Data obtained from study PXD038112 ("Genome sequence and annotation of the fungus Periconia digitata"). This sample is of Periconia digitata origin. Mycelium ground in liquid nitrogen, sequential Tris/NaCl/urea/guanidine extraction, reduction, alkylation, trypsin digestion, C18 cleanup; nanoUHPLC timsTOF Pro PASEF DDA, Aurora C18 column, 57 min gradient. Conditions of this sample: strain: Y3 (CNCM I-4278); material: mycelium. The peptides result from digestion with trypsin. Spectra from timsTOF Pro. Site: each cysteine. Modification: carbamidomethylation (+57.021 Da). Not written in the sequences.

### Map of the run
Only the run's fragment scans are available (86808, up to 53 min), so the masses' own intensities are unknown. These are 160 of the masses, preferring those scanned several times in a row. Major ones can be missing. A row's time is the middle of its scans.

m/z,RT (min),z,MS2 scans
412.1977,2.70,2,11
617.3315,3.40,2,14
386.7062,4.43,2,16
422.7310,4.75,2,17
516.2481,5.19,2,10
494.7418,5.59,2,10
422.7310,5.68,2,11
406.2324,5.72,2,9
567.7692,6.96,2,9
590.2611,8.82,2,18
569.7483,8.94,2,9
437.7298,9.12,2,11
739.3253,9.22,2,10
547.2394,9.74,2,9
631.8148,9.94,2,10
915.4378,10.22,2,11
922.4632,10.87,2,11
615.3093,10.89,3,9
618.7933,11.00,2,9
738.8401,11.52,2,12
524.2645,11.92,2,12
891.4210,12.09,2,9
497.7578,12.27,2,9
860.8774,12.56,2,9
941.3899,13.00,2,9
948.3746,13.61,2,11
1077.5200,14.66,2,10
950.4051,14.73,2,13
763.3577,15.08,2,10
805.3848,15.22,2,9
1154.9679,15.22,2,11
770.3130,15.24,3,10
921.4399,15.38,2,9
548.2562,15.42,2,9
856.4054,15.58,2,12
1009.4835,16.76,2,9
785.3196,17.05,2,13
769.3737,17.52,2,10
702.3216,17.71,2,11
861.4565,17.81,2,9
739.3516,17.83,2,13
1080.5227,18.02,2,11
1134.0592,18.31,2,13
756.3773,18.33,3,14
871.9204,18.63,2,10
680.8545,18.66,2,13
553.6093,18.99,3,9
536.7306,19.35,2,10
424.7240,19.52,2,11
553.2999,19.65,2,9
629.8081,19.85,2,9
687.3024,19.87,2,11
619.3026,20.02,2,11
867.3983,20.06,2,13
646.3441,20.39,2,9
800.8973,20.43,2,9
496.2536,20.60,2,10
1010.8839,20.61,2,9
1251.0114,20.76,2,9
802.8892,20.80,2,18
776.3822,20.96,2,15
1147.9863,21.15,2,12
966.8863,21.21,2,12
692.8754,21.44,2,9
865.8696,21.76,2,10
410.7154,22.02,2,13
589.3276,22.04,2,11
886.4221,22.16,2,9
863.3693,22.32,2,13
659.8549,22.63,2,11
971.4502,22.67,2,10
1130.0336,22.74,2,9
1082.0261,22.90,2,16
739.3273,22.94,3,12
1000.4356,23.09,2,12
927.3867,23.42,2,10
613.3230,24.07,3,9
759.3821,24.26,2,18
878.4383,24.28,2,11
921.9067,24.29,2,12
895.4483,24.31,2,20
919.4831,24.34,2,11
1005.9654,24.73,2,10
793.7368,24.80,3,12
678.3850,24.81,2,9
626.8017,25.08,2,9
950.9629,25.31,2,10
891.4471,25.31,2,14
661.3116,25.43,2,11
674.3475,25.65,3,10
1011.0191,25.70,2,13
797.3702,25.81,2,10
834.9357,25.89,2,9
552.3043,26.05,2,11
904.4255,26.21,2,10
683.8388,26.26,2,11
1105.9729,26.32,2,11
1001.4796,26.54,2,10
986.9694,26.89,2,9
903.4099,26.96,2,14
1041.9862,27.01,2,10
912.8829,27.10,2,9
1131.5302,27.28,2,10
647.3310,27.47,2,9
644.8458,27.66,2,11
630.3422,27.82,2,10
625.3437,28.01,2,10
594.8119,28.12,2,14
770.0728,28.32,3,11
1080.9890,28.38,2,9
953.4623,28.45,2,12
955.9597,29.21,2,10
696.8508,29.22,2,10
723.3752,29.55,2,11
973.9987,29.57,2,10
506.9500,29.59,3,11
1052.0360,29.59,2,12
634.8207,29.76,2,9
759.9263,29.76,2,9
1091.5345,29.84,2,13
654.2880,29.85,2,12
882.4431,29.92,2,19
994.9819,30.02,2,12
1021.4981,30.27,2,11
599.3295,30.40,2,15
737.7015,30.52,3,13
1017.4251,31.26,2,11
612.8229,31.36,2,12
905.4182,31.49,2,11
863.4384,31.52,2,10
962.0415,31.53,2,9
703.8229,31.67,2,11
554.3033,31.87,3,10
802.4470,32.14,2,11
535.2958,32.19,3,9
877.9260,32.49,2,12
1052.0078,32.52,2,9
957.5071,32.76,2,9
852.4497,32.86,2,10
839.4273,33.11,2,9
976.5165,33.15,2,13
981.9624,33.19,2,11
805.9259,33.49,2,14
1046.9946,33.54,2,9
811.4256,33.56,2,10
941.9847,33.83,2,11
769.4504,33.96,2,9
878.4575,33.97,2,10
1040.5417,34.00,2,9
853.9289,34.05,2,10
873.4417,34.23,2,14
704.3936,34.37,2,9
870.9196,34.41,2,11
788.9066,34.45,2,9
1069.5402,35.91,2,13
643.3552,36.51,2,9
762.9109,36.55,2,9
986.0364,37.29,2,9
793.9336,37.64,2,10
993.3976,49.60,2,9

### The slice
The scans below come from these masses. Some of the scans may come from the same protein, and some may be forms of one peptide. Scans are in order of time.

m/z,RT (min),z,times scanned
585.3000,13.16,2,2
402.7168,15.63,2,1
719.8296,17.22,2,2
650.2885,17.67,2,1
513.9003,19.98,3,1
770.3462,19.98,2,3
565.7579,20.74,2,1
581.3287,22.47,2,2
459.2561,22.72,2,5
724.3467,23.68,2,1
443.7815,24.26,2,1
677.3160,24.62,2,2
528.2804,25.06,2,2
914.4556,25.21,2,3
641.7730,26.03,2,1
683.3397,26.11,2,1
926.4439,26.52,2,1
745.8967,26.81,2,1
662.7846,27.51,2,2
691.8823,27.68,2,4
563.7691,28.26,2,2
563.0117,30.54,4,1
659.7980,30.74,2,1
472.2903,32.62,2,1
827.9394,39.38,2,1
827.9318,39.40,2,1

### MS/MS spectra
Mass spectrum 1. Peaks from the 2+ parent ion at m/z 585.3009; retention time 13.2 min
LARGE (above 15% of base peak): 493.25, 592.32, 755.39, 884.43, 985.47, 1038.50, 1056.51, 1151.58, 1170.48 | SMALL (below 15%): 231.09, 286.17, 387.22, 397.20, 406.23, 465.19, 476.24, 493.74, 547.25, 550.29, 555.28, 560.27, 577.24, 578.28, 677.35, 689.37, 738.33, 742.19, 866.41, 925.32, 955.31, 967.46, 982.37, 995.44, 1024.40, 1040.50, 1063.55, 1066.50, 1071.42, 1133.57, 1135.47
Ranked matches:
#1 IATEYVSGTTK [99%]
From: Uncharacterized protein (PDIGIT_LOCUS7240, A0A9W4UDH1)
Fragment assignments: 406.23 -> y4, 592.32 -> y6, 755.39 -> y7, 884.43 -> y8, 985.47 -> y9, 1056.51 -> y10, 286.17 -> b3, 578.28 -> b5, 677.35 -> b6, 476.24 -> y5-NH3, 866.41 -> y8-H2O, 967.46 -> y9-H2O, 1038.50 -> y10-H2O, 397.20 -> b4-H2O, 560.27 -> b5-H2O, 550.29 -> a5, 465.19 -> internal ATEY

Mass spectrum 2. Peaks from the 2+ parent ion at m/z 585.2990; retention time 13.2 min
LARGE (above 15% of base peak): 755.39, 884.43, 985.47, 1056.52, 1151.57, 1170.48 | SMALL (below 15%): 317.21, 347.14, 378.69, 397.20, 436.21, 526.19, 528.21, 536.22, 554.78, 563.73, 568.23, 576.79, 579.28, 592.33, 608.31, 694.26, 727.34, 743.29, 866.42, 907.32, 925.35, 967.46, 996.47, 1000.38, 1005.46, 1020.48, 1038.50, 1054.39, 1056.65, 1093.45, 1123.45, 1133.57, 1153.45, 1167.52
Same precursor as scan 1 and at about the same time. Shared peaks include scan 1's y6, y7, y8, y9 and y10.
Ranked matches:
#1 IATEYVSGTTK [99%]
From: Uncharacterized protein (PDIGIT_LOCUS7240, A0A9W4UDH1)
Fragment assignments: 592.33 -> y6, 755.39 -> y7, 884.43 -> y8, 985.47 -> y9, 1056.52 -> y10, 866.42 -> y8-H2O, 967.46 -> y9-H2O, 1038.50 -> y10-H2O, 576.79 -> prec-NH3++

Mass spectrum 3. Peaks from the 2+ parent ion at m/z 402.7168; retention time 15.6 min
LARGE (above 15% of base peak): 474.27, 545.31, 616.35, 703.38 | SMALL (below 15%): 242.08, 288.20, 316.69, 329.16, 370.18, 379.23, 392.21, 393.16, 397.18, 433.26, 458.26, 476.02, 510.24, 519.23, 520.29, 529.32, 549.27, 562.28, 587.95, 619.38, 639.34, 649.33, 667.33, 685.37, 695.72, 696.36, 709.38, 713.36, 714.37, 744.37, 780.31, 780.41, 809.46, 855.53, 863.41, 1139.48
Ranked matches:
#1 TSAAWLR [99%]
From: Uncharacterized protein (PDIGIT_LOCUS7240, A0A9W4UDH1)
Fragment assignments: 288.20 -> y2, 474.27 -> y3, 545.31 -> y4, 616.35 -> y5, 703.38 -> y6, 685.37 -> y6-H2O, 329.16 -> internal AAW

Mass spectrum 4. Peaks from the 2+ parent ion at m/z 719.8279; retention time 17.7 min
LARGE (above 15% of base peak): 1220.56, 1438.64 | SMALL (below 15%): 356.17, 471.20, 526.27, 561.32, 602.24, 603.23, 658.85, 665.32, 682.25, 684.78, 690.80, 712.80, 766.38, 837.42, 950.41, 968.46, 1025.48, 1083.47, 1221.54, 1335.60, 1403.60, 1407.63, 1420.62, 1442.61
Ranked matches:
#1 AFHDMATGNAFTR [99%]
From: Uncharacterized protein (PDIGIT_LOCUS7240, A0A9W4UDH1)
Fragment assignments: 665.32 -> y6, 766.38 -> y7, 837.42 -> y8, 968.46 -> y9, 1083.47 -> y10, 1220.56 -> y11, 356.17 -> b3, 471.20 -> b4, 602.24 -> b5, 1438.64 -> prec

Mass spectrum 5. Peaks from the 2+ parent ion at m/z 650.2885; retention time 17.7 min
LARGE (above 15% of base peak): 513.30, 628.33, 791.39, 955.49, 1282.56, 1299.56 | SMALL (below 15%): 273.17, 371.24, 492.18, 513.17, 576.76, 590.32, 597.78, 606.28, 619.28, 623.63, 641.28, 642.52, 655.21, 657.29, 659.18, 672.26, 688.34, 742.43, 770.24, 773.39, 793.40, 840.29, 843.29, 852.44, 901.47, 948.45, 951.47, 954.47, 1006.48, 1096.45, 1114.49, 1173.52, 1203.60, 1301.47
Ranked matches:
#1 QGCYYDAAVPR [99%]
From: Uncharacterized protein (PDIGIT_LOCUS7240, A0A9W4UDH1)
Fragment assignments: 371.24 -> y3, 513.30 -> y5, 628.33 -> y6, 791.39 -> y7, 954.47 -> y8, 1114.49 -> y9, 672.26 -> b5, 773.39 -> y7-H2O, 655.21 -> b5-NH3, 770.24 -> b6-NH3, 840.29 -> b7-H2O, 641.28 -> prec-H2O++, 1299.56 -> prec

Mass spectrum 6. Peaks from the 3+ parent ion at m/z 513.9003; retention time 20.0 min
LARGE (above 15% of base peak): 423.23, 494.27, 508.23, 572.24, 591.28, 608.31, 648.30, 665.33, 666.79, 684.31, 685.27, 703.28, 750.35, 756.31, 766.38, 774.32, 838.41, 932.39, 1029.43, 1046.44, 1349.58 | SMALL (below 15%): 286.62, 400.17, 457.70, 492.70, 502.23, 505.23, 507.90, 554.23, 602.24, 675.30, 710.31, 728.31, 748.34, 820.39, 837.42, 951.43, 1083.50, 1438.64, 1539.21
Compared with scan 4, the neutral mass is about 101.04 Da heavier. The peaks in common include that scan's y6, y7 and y8. Shifted by that mass: that scan's b4 to 572.24 (b5 here), b5 to 703.28 (b6 here).
Ranked matches:
#1 TAFHDMATGNAFTR [99%]
From: Uncharacterized protein (PDIGIT_LOCUS7240, A0A9W4UDH1)
Fragment assignments: 423.23 -> y3, 494.27 -> y4, 608.31 -> y5, 665.33 -> y6, 766.38 -> y7, 837.42 -> y8, 1083.50 -> y10, 684.31 -> y12++, 1438.64 -> y13, 572.24 -> b5, 286.62 -> b5++, 703.28 -> b6, 774.32 -> b7, 932.39 -> b9, 1046.44 -> b10, 591.28 -> y5-NH3, 648.30 -> y6-NH3, 820.39 -> y8-NH3, 951.43 -> y9-NH3, 1349.58 -> y12-H2O, 675.30 -> y12-H2O++, 554.23 -> b5-H2O, 685.27 -> b6-H2O, 756.31 -> b7-H2O, 457.70 -> b9-H2O++, 507.90 -> prec-H2O+++, 508.23 -> prec-NH3+++

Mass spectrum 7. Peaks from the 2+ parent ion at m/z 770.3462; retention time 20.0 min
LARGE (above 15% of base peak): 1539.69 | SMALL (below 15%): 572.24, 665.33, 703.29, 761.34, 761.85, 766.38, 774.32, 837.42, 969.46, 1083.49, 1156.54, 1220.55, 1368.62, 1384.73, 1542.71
The same neutral mass as scan 6, in a different charge state and at about the same time. The peaks in common include that scan's b5, b6, b7, y6, y7, y8 and y10.
Ranked matches:
#1 TAFHDMATGNAFTR [90%]
From: Uncharacterized protein (PDIGIT_LOCUS7240, A0A9W4UDH1)
Fragment assignments: 665.33 -> y6, 766.38 -> y7, 837.42 -> y8, 1083.49 -> y10, 1220.55 -> y11, 572.24 -> b5, 703.29 -> b6, 774.32 -> b7, 761.34 -> prec-H2O++, 761.85 -> prec-NH3++, 1539.69 -> prec

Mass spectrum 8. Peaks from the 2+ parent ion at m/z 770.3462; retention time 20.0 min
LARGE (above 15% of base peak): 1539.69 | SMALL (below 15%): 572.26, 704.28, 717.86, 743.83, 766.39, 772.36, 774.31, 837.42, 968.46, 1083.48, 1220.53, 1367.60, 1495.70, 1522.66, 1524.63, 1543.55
Same precursor as scan 7 and at about the same time. Shared peaks include that scan's b7, y7, y8, y10 and y11.
Ranked matches:
#1 TAFHDMATGNAFTR [90%]
From: Uncharacterized protein (PDIGIT_LOCUS7240, A0A9W4UDH1)
Fragment assignments: 766.39 -> y7, 837.42 -> y8, 968.46 -> y9, 1083.48 -> y10, 1220.53 -> y11, 1367.60 -> y12, 572.26 -> b5, 774.31 -> b7, 1539.69 -> prec

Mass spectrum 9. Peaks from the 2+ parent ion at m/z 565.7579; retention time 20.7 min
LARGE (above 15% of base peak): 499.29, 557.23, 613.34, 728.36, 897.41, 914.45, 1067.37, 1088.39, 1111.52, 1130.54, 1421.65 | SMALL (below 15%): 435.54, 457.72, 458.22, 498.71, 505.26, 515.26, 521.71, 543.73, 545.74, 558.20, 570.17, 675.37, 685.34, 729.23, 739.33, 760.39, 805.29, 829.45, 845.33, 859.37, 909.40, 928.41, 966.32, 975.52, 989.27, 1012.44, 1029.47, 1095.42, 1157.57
Ranked matches:
#1 TDWDNGGLPR [99%]
From: Acyl-CoA dehydrogenase NM domain-like protein (PDIGIT_LOCUS4010, A0A9W4U7N9)
Fragment assignments: 499.29 -> y5, 613.34 -> y6, 728.36 -> y7, 914.45 -> y8, 457.72 -> y8++, 1029.47 -> y9, 859.37 -> b8, 897.41 -> y8-NH3, 1012.44 -> y9-NH3, 729.23 -> b7-NH3

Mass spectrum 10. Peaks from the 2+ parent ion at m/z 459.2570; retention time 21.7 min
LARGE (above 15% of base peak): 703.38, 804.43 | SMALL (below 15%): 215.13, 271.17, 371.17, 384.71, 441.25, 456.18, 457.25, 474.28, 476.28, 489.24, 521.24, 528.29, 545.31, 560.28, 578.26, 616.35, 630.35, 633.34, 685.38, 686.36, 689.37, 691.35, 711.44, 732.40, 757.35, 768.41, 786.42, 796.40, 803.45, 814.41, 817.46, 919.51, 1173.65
Against scan 3, the neutral mass is about 113.08 Da heavier. The peaks in common include scan 3's y3, y4, y5 and y6.
Ranked matches:
#1 ITSAAWLR [98%]
From: Uncharacterized protein (PDIGIT_LOCUS7240, A0A9W4UDH1)
Fragment assignments: 474.28 -> y3, 545.31 -> y4, 616.35 -> y5, 703.38 -> y6, 804.43 -> y7, 271.17 -> y2-NH3, 457.25 -> y3-NH3, 685.38 -> y6-H2O, 686.36 -> y6-NH3, 786.42 -> y7-H2O

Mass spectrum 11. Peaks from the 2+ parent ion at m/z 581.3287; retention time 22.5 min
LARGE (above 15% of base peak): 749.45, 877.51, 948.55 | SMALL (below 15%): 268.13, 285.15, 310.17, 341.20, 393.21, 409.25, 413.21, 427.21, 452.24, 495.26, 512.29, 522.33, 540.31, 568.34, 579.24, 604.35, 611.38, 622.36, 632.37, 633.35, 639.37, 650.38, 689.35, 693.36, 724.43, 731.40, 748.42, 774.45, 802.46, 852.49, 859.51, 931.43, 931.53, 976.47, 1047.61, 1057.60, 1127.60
Ranked matches:
#1 NVAQVQLVYK [99%]
From: Uncharacterized protein (PDIGIT_LOCUS7240, A0A9W4UDH1)
Fragment assignments: 310.17 -> y2, 409.25 -> y3, 522.33 -> y4, 650.38 -> y5, 749.45 -> y6, 877.51 -> y7, 948.55 -> y8, 1047.61 -> y9, 285.15 -> b3, 413.21 -> b4, 512.29 -> b5, 852.49 -> b8, 633.35 -> y5-NH3, 931.53 -> y8-NH3, 268.13 -> b3-NH3, 495.26 -> b5-NH3

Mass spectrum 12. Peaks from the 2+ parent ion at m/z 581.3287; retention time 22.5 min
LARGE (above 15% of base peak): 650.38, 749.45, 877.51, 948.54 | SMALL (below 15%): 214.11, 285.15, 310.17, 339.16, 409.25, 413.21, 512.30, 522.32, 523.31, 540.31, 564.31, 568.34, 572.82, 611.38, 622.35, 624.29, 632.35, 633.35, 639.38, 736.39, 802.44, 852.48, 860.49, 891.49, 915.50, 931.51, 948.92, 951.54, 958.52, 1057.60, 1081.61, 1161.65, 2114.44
Same precursor as scan 11 and at about the same time. Shared peaks include that scan's b8, y2, y3, y4, y5, y6, y7 and y8.
Ranked matches:
#1 NVAQVQLVYK [99%]
From: Uncharacterized protein (PDIGIT_LOCUS7240, A0A9W4UDH1)
Fragment assignments: 310.17 -> y2, 409.25 -> y3, 522.32 -> y4, 650.38 -> y5, 749.45 -> y6, 877.51 -> y7, 948.54 -> y8, 285.15 -> b3, 413.21 -> b4, 852.48 -> b8, 633.35 -> y5-NH3, 860.49 -> y7-NH3, 931.51 -> y8-NH3, 736.39 -> b7-NH3, 572.82 -> prec-NH3++, 1161.65 -> prec

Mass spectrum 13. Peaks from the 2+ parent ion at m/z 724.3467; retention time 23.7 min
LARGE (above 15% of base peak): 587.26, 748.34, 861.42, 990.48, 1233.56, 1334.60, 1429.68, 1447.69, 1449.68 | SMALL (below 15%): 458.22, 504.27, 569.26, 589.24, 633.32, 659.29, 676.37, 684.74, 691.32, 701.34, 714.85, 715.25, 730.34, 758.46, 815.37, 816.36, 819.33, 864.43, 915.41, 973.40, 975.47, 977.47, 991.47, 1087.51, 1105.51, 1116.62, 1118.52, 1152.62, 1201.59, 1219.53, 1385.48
Ranked matches:
#1 LTDQELDETIDR [99%]
From: Sec1-like protein (PDIGIT_LOCUS3792, A0A9W4U9A2)
Fragment assignments: 504.27 -> y4, 633.32 -> y5, 748.34 -> y6, 861.42 -> y7, 990.48 -> y8, 1118.52 -> y9, 1233.56 -> y10, 1334.60 -> y11, 458.22 -> b4, 587.26 -> b5, 815.37 -> b7, 659.29 -> y11-NH3++, 569.26 -> b5-H2O, 1447.69 -> prec

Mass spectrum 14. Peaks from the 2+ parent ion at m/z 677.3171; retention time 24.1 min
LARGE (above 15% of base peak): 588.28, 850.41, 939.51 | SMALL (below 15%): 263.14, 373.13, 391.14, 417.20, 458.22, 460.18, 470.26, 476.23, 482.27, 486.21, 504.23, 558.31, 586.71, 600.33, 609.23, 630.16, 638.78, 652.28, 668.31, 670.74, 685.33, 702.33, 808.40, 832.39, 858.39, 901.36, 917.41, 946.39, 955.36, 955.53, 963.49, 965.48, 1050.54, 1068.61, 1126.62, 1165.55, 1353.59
Ranked matches:
#1 STDSLPTTCKPF [99%]
From: Uncharacterized protein (PDIGIT_LOCUS7240, A0A9W4UDH1)
Fragment assignments: 850.41 -> y7, 963.49 -> y8, 1165.55 -> y10, 391.14 -> b4, 504.23 -> b5, 702.33 -> b7, 832.39 -> y7-H2O, 417.20 -> y7-NH3++, 373.13 -> b4-H2O, 486.21 -> b5-H2O, 476.23 -> a5, 668.31 -> prec-H2O++, 460.18 -> internal PTTC, 588.28 -> internal PTTCK, 685.33 -> internal PTTCKP

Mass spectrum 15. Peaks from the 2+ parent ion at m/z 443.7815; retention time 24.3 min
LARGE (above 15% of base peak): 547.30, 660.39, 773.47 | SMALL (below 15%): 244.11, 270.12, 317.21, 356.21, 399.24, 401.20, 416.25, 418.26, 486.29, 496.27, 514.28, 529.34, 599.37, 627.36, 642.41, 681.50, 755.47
Ranked matches:
#1 ILLETGIK [98%]
From: Trm112p-domain-containing protein (PDIGIT_LOCUS14772, A0A9W4URB6)
Fragment assignments: 317.21 -> y3, 418.26 -> y4, 547.30 -> y5, 660.39 -> y6, 773.47 -> y7, 627.36 -> b6, 755.47 -> y7-H2O, 599.37 -> a6, 401.20 -> internal LETG

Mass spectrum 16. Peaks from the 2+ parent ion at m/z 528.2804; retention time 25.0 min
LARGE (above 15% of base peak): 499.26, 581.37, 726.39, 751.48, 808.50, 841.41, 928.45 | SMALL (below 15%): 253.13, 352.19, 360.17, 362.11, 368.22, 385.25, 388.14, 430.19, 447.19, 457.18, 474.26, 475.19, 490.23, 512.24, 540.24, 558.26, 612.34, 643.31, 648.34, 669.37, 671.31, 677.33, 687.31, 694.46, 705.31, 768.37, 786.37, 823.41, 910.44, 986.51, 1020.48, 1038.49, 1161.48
Ranked matches:
#1 SCGGLPVPIR [99%]
From: Uncharacterized protein (PDIGIT_LOCUS7240, A0A9W4UDH1)
Fragment assignments: 385.25 -> y3, 581.37 -> y5, 694.46 -> y6, 751.48 -> y7, 808.50 -> y8, 362.11 -> b4, 475.19 -> b5, 671.31 -> b7, 768.37 -> b8, 368.22 -> y3-NH3, 457.18 -> b5-H2O, 643.31 -> a7

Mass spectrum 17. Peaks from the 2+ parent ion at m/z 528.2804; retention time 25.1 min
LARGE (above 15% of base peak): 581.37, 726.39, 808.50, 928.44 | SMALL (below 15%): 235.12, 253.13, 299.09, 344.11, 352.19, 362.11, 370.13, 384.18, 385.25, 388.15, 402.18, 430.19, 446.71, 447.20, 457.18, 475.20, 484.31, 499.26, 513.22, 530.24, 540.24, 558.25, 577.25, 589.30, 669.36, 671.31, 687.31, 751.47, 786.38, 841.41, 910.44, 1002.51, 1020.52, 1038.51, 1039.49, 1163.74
The same precursor as scan 16 and at about the same time. Recurring here: that scan's b4, b5, b7, y3, y5, y7 and y8.
Ranked matches:
#1 SCGGLPVPIR [99%]
From: Uncharacterized protein (PDIGIT_LOCUS7240, A0A9W4UDH1)
Fragment assignments: 385.25 -> y3, 484.31 -> y4, 581.37 -> y5, 751.47 -> y7, 808.50 -> y8, 362.11 -> b4, 475.20 -> b5, 671.31 -> b7, 344.11 -> b4-H2O, 457.18 -> b5-H2O, 447.20 -> a5

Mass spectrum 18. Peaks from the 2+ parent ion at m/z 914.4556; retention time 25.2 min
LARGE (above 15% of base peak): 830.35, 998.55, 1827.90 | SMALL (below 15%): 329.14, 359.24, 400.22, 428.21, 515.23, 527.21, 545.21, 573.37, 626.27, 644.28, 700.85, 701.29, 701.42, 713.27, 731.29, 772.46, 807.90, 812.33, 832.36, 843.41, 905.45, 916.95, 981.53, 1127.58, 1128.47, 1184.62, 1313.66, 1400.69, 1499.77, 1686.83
Ranked matches: not identified

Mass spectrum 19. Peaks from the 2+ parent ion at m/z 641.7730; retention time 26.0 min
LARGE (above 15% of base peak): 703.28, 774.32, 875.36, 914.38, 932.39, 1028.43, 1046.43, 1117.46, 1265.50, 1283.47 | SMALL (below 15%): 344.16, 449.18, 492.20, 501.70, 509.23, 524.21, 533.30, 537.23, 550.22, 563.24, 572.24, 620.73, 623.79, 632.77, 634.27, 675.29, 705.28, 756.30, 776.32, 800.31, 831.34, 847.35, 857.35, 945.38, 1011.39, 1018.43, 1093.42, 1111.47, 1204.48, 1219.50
Compared with scan 7, the neutral mass is about 257.15 Da lighter. Recurring here: scan 7's b5, b6 and b7. Moved by the same mass: that scan's y7 to 509.23 (y5 here).
Ranked matches:
#1 TAFHDMATGNAF [99%]
From: Uncharacterized protein (PDIGIT_LOCUS7240, A0A9W4UDH1)
Fragment assignments: 509.23 -> y5, 572.24 -> b5, 703.28 -> b6, 774.32 -> b7, 875.36 -> b8, 932.39 -> b9, 1046.43 -> b10, 1117.46 -> b11, 563.24 -> y6-NH3, 945.38 -> y9-H2O, 1093.42 -> y10-NH3, 857.35 -> b8-H2O, 914.38 -> b9-H2O, 550.22 -> b11-H2O++, 675.29 -> a6, 1018.43 -> a10, 632.77 -> prec-H2O++

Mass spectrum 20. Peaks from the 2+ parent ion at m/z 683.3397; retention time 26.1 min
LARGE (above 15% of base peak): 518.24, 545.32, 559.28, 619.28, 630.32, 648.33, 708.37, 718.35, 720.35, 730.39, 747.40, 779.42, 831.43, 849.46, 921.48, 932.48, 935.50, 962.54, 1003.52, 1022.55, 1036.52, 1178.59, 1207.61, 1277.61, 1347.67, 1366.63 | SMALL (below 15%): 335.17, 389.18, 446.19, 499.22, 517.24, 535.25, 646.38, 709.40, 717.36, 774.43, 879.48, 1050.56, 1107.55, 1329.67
Ranked matches:
#1 ASGFATLVTPCNK [99%]
From: Uncharacterized protein (PDIGIT_LOCUS7240, A0A9W4UDH1)
Fragment assignments: 518.24 -> y4, 619.28 -> y5, 718.35 -> y6, 831.43 -> y7, 932.48 -> y8, 1003.52 -> y9, 1207.61 -> y11, 535.25 -> b6, 648.33 -> b7, 747.40 -> b8, 1277.61 -> y12-NH3, 517.24 -> b6-H2O, 630.32 -> b7-H2O

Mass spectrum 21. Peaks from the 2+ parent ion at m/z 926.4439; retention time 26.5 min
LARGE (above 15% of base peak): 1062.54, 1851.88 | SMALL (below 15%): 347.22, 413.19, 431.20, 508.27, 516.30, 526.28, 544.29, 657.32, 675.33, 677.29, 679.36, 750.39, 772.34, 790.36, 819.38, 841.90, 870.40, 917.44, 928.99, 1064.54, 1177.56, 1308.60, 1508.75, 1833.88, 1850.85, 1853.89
Ranked matches:
#1 ITESIMDPTNASSSAISK [90%]
From: Sec1-like protein (PDIGIT_LOCUS3792, A0A9W4U9A2)
Fragment assignments: 347.22 -> y3, 679.36 -> y7, 750.39 -> y8, 1062.54 -> y11, 1177.56 -> y12, 1308.60 -> y13, 1508.75 -> y15, 819.38 -> y16++, 431.20 -> b4, 544.29 -> b5, 675.33 -> b6, 790.36 -> b7, 413.19 -> b4-H2O, 526.28 -> b5-H2O, 657.32 -> b6-H2O, 772.34 -> b7-H2O, 516.30 -> a5, 917.44 -> prec-H2O++, 1851.88 -> prec

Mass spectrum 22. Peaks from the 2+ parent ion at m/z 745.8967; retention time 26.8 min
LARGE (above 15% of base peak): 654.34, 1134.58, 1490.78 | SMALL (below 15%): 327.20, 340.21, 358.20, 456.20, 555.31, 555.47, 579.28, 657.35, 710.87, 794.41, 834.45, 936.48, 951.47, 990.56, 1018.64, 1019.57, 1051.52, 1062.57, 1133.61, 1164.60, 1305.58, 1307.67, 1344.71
Ranked matches:
#1 ALAAIDAAHALDPNK [99%]
From: Glutamyl-tRNA synthetase (PDIGIT_LOCUS5641, A0A9W4XL78)
Fragment assignments: 358.20 -> y3, 657.35 -> y6, 794.41 -> y7, 936.48 -> y9, 1051.52 -> y10, 1164.60 -> y11, 327.20 -> b4, 555.31 -> b6, 834.45 -> b9, 1133.61 -> b12, 1344.71 -> b14, 1490.78 -> prec

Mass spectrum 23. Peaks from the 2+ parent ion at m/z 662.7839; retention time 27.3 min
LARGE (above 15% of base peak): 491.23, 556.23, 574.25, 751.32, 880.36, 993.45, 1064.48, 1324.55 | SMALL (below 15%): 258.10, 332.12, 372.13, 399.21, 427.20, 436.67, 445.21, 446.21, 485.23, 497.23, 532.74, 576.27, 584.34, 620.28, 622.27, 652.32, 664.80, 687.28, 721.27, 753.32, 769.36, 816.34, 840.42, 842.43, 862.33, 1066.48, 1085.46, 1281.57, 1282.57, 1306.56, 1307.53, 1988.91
Ranked matches:
#1 EMALEMEMQGR [99%]
From: Glutamyl-tRNA synthetase (PDIGIT_LOCUS5641, A0A9W4XL78)
Fragment assignments: 491.23 -> y4, 620.28 -> y5, 751.32 -> y6, 880.36 -> y7, 993.45 -> y8, 497.23 -> y8++, 1064.48 -> y9, 532.74 -> y9++, 332.12 -> b3, 445.21 -> b4, 574.25 -> b5, 427.20 -> b4-H2O, 556.23 -> b5-H2O, 687.28 -> b6-H2O

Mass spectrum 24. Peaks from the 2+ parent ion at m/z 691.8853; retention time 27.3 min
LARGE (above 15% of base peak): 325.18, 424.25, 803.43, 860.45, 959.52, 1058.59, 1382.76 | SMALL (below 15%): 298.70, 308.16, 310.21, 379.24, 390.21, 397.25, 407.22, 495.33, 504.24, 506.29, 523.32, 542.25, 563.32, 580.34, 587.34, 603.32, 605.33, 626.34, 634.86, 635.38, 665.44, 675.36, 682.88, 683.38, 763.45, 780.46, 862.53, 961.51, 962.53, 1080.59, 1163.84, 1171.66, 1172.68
Ranked matches:
#1 NPLVVGISVNSQR [99%]
From: Uncharacterized protein (PDIGIT_LOCUS7240, A0A9W4UDH1)
Fragment assignments: 390.21 -> y3, 504.24 -> y4, 603.32 -> y5, 803.43 -> y7, 860.45 -> y8, 959.52 -> y9, 1058.59 -> y10, 1171.66 -> y11, 634.86 -> y12++, 325.18 -> b3, 424.25 -> b4, 523.32 -> b5, 580.34 -> b6, 780.46 -> b8, 1080.59 -> b11, 308.16 -> b3-NH3, 407.22 -> b4-NH3, 506.29 -> b5-NH3, 563.32 -> b6-NH3, 763.45 -> b8-NH3, 495.33 -> a5, 682.88 -> prec-H2O++, 683.38 -> prec-NH3++, 1382.76 -> prec, 310.21 -> internal PLV

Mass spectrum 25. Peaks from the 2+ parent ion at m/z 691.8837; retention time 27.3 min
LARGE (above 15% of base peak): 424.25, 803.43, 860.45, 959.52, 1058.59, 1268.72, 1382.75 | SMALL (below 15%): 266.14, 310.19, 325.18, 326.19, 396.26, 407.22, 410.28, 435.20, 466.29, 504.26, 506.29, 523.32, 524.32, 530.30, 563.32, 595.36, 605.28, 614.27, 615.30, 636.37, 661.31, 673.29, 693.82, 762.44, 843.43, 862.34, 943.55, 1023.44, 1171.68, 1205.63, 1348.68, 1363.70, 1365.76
The same precursor as scan 24 and at about the same time. Shared peaks include that scan's b3, b4, b5, y7, y8, y9, y10 and y11.
Ranked matches:
#1 NPLVVGISVNSQR [99%]
From: Uncharacterized protein (PDIGIT_LOCUS7240, A0A9W4UDH1)
Fragment assignments: 803.43 -> y7, 860.45 -> y8, 959.52 -> y9, 1058.59 -> y10, 1171.68 -> y11, 1268.72 -> y12, 325.18 -> b3, 424.25 -> b4, 523.32 -> b5, 843.43 -> y8-NH3, 407.22 -> b4-NH3, 506.29 -> b5-NH3, 563.32 -> b6-NH3, 762.44 -> b8-H2O, 396.26 -> a4

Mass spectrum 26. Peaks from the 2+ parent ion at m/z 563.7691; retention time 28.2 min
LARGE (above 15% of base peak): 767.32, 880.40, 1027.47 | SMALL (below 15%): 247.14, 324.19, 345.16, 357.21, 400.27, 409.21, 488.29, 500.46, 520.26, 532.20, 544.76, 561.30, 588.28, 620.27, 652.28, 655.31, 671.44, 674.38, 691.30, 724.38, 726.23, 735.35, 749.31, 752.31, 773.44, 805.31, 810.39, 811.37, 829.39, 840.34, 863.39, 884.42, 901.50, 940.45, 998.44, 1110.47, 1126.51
Ranked matches:
#1 VFLDDQFDK [99%]
From: Glutamyl-tRNA synthetase (PDIGIT_LOCUS5641, A0A9W4XL78)
Fragment assignments: 409.21 -> y3, 767.32 -> y6, 880.40 -> y7, 1027.47 -> y8, 247.14 -> b2, 749.31 -> y6-H2O

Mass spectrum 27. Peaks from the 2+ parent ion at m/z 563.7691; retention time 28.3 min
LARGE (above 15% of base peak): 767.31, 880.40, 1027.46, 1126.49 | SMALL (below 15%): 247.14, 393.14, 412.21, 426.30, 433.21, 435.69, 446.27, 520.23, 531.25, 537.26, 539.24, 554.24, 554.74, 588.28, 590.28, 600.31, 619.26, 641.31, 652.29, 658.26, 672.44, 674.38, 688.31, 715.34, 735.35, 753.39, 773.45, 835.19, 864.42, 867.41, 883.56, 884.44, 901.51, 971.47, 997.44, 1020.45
The same precursor as scan 26 and at about the same time. Shared peaks include scan 26's b2, y6, y7 and y8.
Ranked matches:
#1 VFLDDQFDK [99%]
From: Glutamyl-tRNA synthetase (PDIGIT_LOCUS5641, A0A9W4XL78)
Fragment assignments: 537.26 -> y4, 652.29 -> y5, 767.31 -> y6, 880.40 -> y7, 1027.46 -> y8, 247.14 -> b2, 590.28 -> b5, 520.23 -> y4-NH3

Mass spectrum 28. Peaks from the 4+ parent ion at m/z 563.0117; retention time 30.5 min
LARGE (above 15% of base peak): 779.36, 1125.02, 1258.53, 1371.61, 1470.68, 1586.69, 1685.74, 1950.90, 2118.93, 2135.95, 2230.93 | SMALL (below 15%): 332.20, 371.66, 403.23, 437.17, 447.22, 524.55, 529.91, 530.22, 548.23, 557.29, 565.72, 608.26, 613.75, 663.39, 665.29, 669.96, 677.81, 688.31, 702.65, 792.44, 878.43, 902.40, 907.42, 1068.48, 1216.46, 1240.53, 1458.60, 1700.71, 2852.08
Ranked matches: no confident match

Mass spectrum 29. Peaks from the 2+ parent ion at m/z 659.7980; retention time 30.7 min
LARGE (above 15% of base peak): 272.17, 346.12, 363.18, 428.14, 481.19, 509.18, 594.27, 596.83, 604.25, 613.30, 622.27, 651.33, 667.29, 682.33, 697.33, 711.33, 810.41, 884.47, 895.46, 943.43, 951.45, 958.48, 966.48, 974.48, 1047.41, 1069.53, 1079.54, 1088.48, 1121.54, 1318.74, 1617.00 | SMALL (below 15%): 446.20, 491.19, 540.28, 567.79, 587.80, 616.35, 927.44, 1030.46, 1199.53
Ranked matches:
#1 TEDYLYFDPR [90%]
From: Sec1-like protein (PDIGIT_LOCUS3792, A0A9W4U9A2)
Fragment assignments: 272.17 -> y2, 697.33 -> y5, 810.41 -> y6, 1088.48 -> y8, 346.12 -> b3, 509.18 -> b4, 622.27 -> b5, 1047.41 -> b8, 1199.53 -> y9-H2O, 491.19 -> b4-H2O, 604.25 -> b5-H2O, 481.19 -> a4

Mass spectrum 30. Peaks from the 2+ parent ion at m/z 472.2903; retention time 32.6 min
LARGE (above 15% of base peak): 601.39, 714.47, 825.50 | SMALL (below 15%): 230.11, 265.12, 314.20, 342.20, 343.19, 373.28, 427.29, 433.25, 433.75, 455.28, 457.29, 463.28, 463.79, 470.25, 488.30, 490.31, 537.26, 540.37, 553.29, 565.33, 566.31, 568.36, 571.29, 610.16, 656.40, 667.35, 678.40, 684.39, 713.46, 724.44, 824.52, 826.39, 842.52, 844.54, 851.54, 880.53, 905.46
Ranked matches:
#1 TQILDLIK [99%]
From: Sec1-like protein (PDIGIT_LOCUS3792, A0A9W4U9A2)
Fragment assignments: 373.28 -> y3, 488.30 -> y4, 601.39 -> y5, 714.47 -> y6, 842.52 -> y7, 230.11 -> b2, 343.19 -> b3, 571.29 -> b5, 684.39 -> b6, 824.52 -> y7-H2O, 825.50 -> y7-NH3, 553.29 -> b5-H2O, 667.35 -> b6-NH3, 656.40 -> a6, 463.28 -> prec-H2O++, 342.20 -> internal ILD, 455.28 -> internal ILDL, 470.25 -> internal QILD

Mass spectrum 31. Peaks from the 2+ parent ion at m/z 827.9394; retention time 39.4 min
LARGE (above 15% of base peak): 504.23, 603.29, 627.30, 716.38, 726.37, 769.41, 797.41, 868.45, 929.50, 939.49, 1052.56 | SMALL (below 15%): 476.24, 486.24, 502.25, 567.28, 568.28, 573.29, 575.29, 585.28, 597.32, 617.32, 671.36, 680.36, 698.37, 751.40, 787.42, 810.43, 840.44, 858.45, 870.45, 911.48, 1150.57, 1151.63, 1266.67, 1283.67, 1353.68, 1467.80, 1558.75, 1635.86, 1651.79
Ranked matches:
#1 TSLSDVIAAAVYTSTR [90%]
From: Uncharacterized protein (PDIGIT_LOCUS7240, A0A9W4UDH1)
Fragment assignments: 627.30 -> y5, 726.37 -> y6, 797.41 -> y7, 868.45 -> y8, 939.49 -> y9, 1052.56 -> y10, 1151.63 -> y11, 1266.67 -> y12, 1353.68 -> y13, 504.23 -> b5, 603.29 -> b6, 716.38 -> b7, 787.42 -> b8, 858.45 -> b9, 929.50 -> b10, 585.28 -> b6-H2O, 698.37 -> b7-H2O, 769.41 -> b8-H2O, 840.44 -> b9-H2O, 911.48 -> b10-H2O

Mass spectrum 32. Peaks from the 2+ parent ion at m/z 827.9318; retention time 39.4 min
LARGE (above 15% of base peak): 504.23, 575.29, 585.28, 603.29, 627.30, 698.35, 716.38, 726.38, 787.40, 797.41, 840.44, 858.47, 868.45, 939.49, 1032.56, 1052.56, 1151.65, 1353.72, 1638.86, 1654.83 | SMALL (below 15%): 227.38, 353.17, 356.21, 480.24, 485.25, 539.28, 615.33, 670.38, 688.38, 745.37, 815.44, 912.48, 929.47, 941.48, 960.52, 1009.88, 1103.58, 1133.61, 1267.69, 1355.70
Same precursor as scan 31 and at about the same time. The peaks in common include that scan's b9, y5, y6, y7, y8, y9, y10 and y11.
Ranked matches:
#1 TSLSDVIAAAVYTSTR [99%]
From: Uncharacterized protein (PDIGIT_LOCUS7240, A0A9W4UDH1)
Fragment assignments: 627.30 -> y5, 726.38 -> y6, 797.41 -> y7, 868.45 -> y8, 939.49 -> y9, 1052.56 -> y10, 1151.65 -> y11, 1353.72 -> y13, 504.23 -> b5, 603.29 -> b6, 716.38 -> b7, 787.40 -> b8, 858.47 -> b9, 1133.61 -> y11-H2O, 585.28 -> b6-H2O, 840.44 -> b9-H2O

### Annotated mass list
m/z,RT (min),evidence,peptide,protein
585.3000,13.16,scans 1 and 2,IATEYVSGTTK,Uncharacterized protein (A0A9W4UDH1)
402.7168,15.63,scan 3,TSAAWLR,Uncharacterized protein (A0A9W4UDH1)
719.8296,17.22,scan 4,AFHDMATGNAFTR,Uncharacterized protein (A0A9W4UDH1)
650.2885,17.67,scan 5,QGCYYDAAVPR,Uncharacterized protein (A0A9W4UDH1)
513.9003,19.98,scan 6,TAFHDMATGNAFTR,Uncharacterized protein (A0A9W4UDH1)
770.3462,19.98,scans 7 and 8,TAFHDMATGNAFTR,Uncharacterized protein (A0A9W4UDH1)
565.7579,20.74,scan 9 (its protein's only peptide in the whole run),TDWDNGGLPR,Acyl-CoA dehydrogenase NM domain-like protein (A0A9W4U7N9) (rests on one peptide)
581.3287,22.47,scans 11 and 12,NVAQVQLVYK,Uncharacterized protein (A0A9W4UDH1)
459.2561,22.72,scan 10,ITSAAWLR,Uncharacterized protein (A0A9W4UDH1)
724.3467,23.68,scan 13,LTDQELDETIDR,Sec1-like protein (A0A9W4U9A2)
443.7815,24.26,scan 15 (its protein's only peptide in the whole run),ILLETGIK,Trm112p-domain-containing protein (A0A9W4URB6) (rests on one peptide)
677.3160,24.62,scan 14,STDSLPTTCKPF,Uncharacterized protein (A0A9W4UDH1)
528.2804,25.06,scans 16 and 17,SCGGLPVPIR,Uncharacterized protein (A0A9W4UDH1)
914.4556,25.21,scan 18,not assigned,-
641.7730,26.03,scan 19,TAFHDMATGNAF,Uncharacterized protein (A0A9W4UDH1)
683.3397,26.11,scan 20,ASGFATLVTPCNK,Uncharacterized protein (A0A9W4UDH1)
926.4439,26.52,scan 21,ITESIMDPTNASSSAISK,Sec1-like protein (A0A9W4U9A2)
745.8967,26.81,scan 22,ALAAIDAAHALDPNK,Glutamyl-tRNA synthetase (A0A9W4XL78)
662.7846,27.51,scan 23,EMALEMEMQGR,Glutamyl-tRNA synthetase (A0A9W4XL78)
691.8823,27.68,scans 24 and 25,NPLVVGISVNSQR,Uncharacterized protein (A0A9W4UDH1)
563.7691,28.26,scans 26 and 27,VFLDDQFDK,Glutamyl-tRNA synthetase (A0A9W4XL78)
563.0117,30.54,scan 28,not assigned,-
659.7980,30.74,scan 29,TEDYLYFDPR,Sec1-like protein (A0A9W4U9A2)
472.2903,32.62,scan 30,TQILDLIK,Sec1-like protein (A0A9W4U9A2)
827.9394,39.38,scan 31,TSLSDVIAAAVYTSTR,Uncharacterized protein (A0A9W4UDH1)
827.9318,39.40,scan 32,TSLSDVIAAAVYTSTR,Uncharacterized protein (A0A9W4UDH1)

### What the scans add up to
- Scans 1, 2, 3, 4, 5, 6, 7, 8, 10, 11, 12, 14, 16, 17, 19, 20, 24, 25, 31 and 32: 13 peptides of Uncharacterized protein (PDIGIT_LOCUS7240, A0A9W4UDH1). These scans cover residues 44-56, 63-84, 121-146, 224-247, 332-341, 508-519 and 536-546 of its 852 residues.
- Scans 13, 21, 29 and 30: 4 peptides of Sec1-like protein (PDIGIT_LOCUS3792, A0A9W4U9A2). These scans cover residues 184-195, 428-435 and 558-585 of its 686 residues.
- Scans 22, 23, 26 and 27: 3 peptides of Glutamyl-tRNA synthetase (PDIGIT_LOCUS5641, A0A9W4XL78). These scans cover residues 84-98, 217-225 and 253-263 of its 274 residues.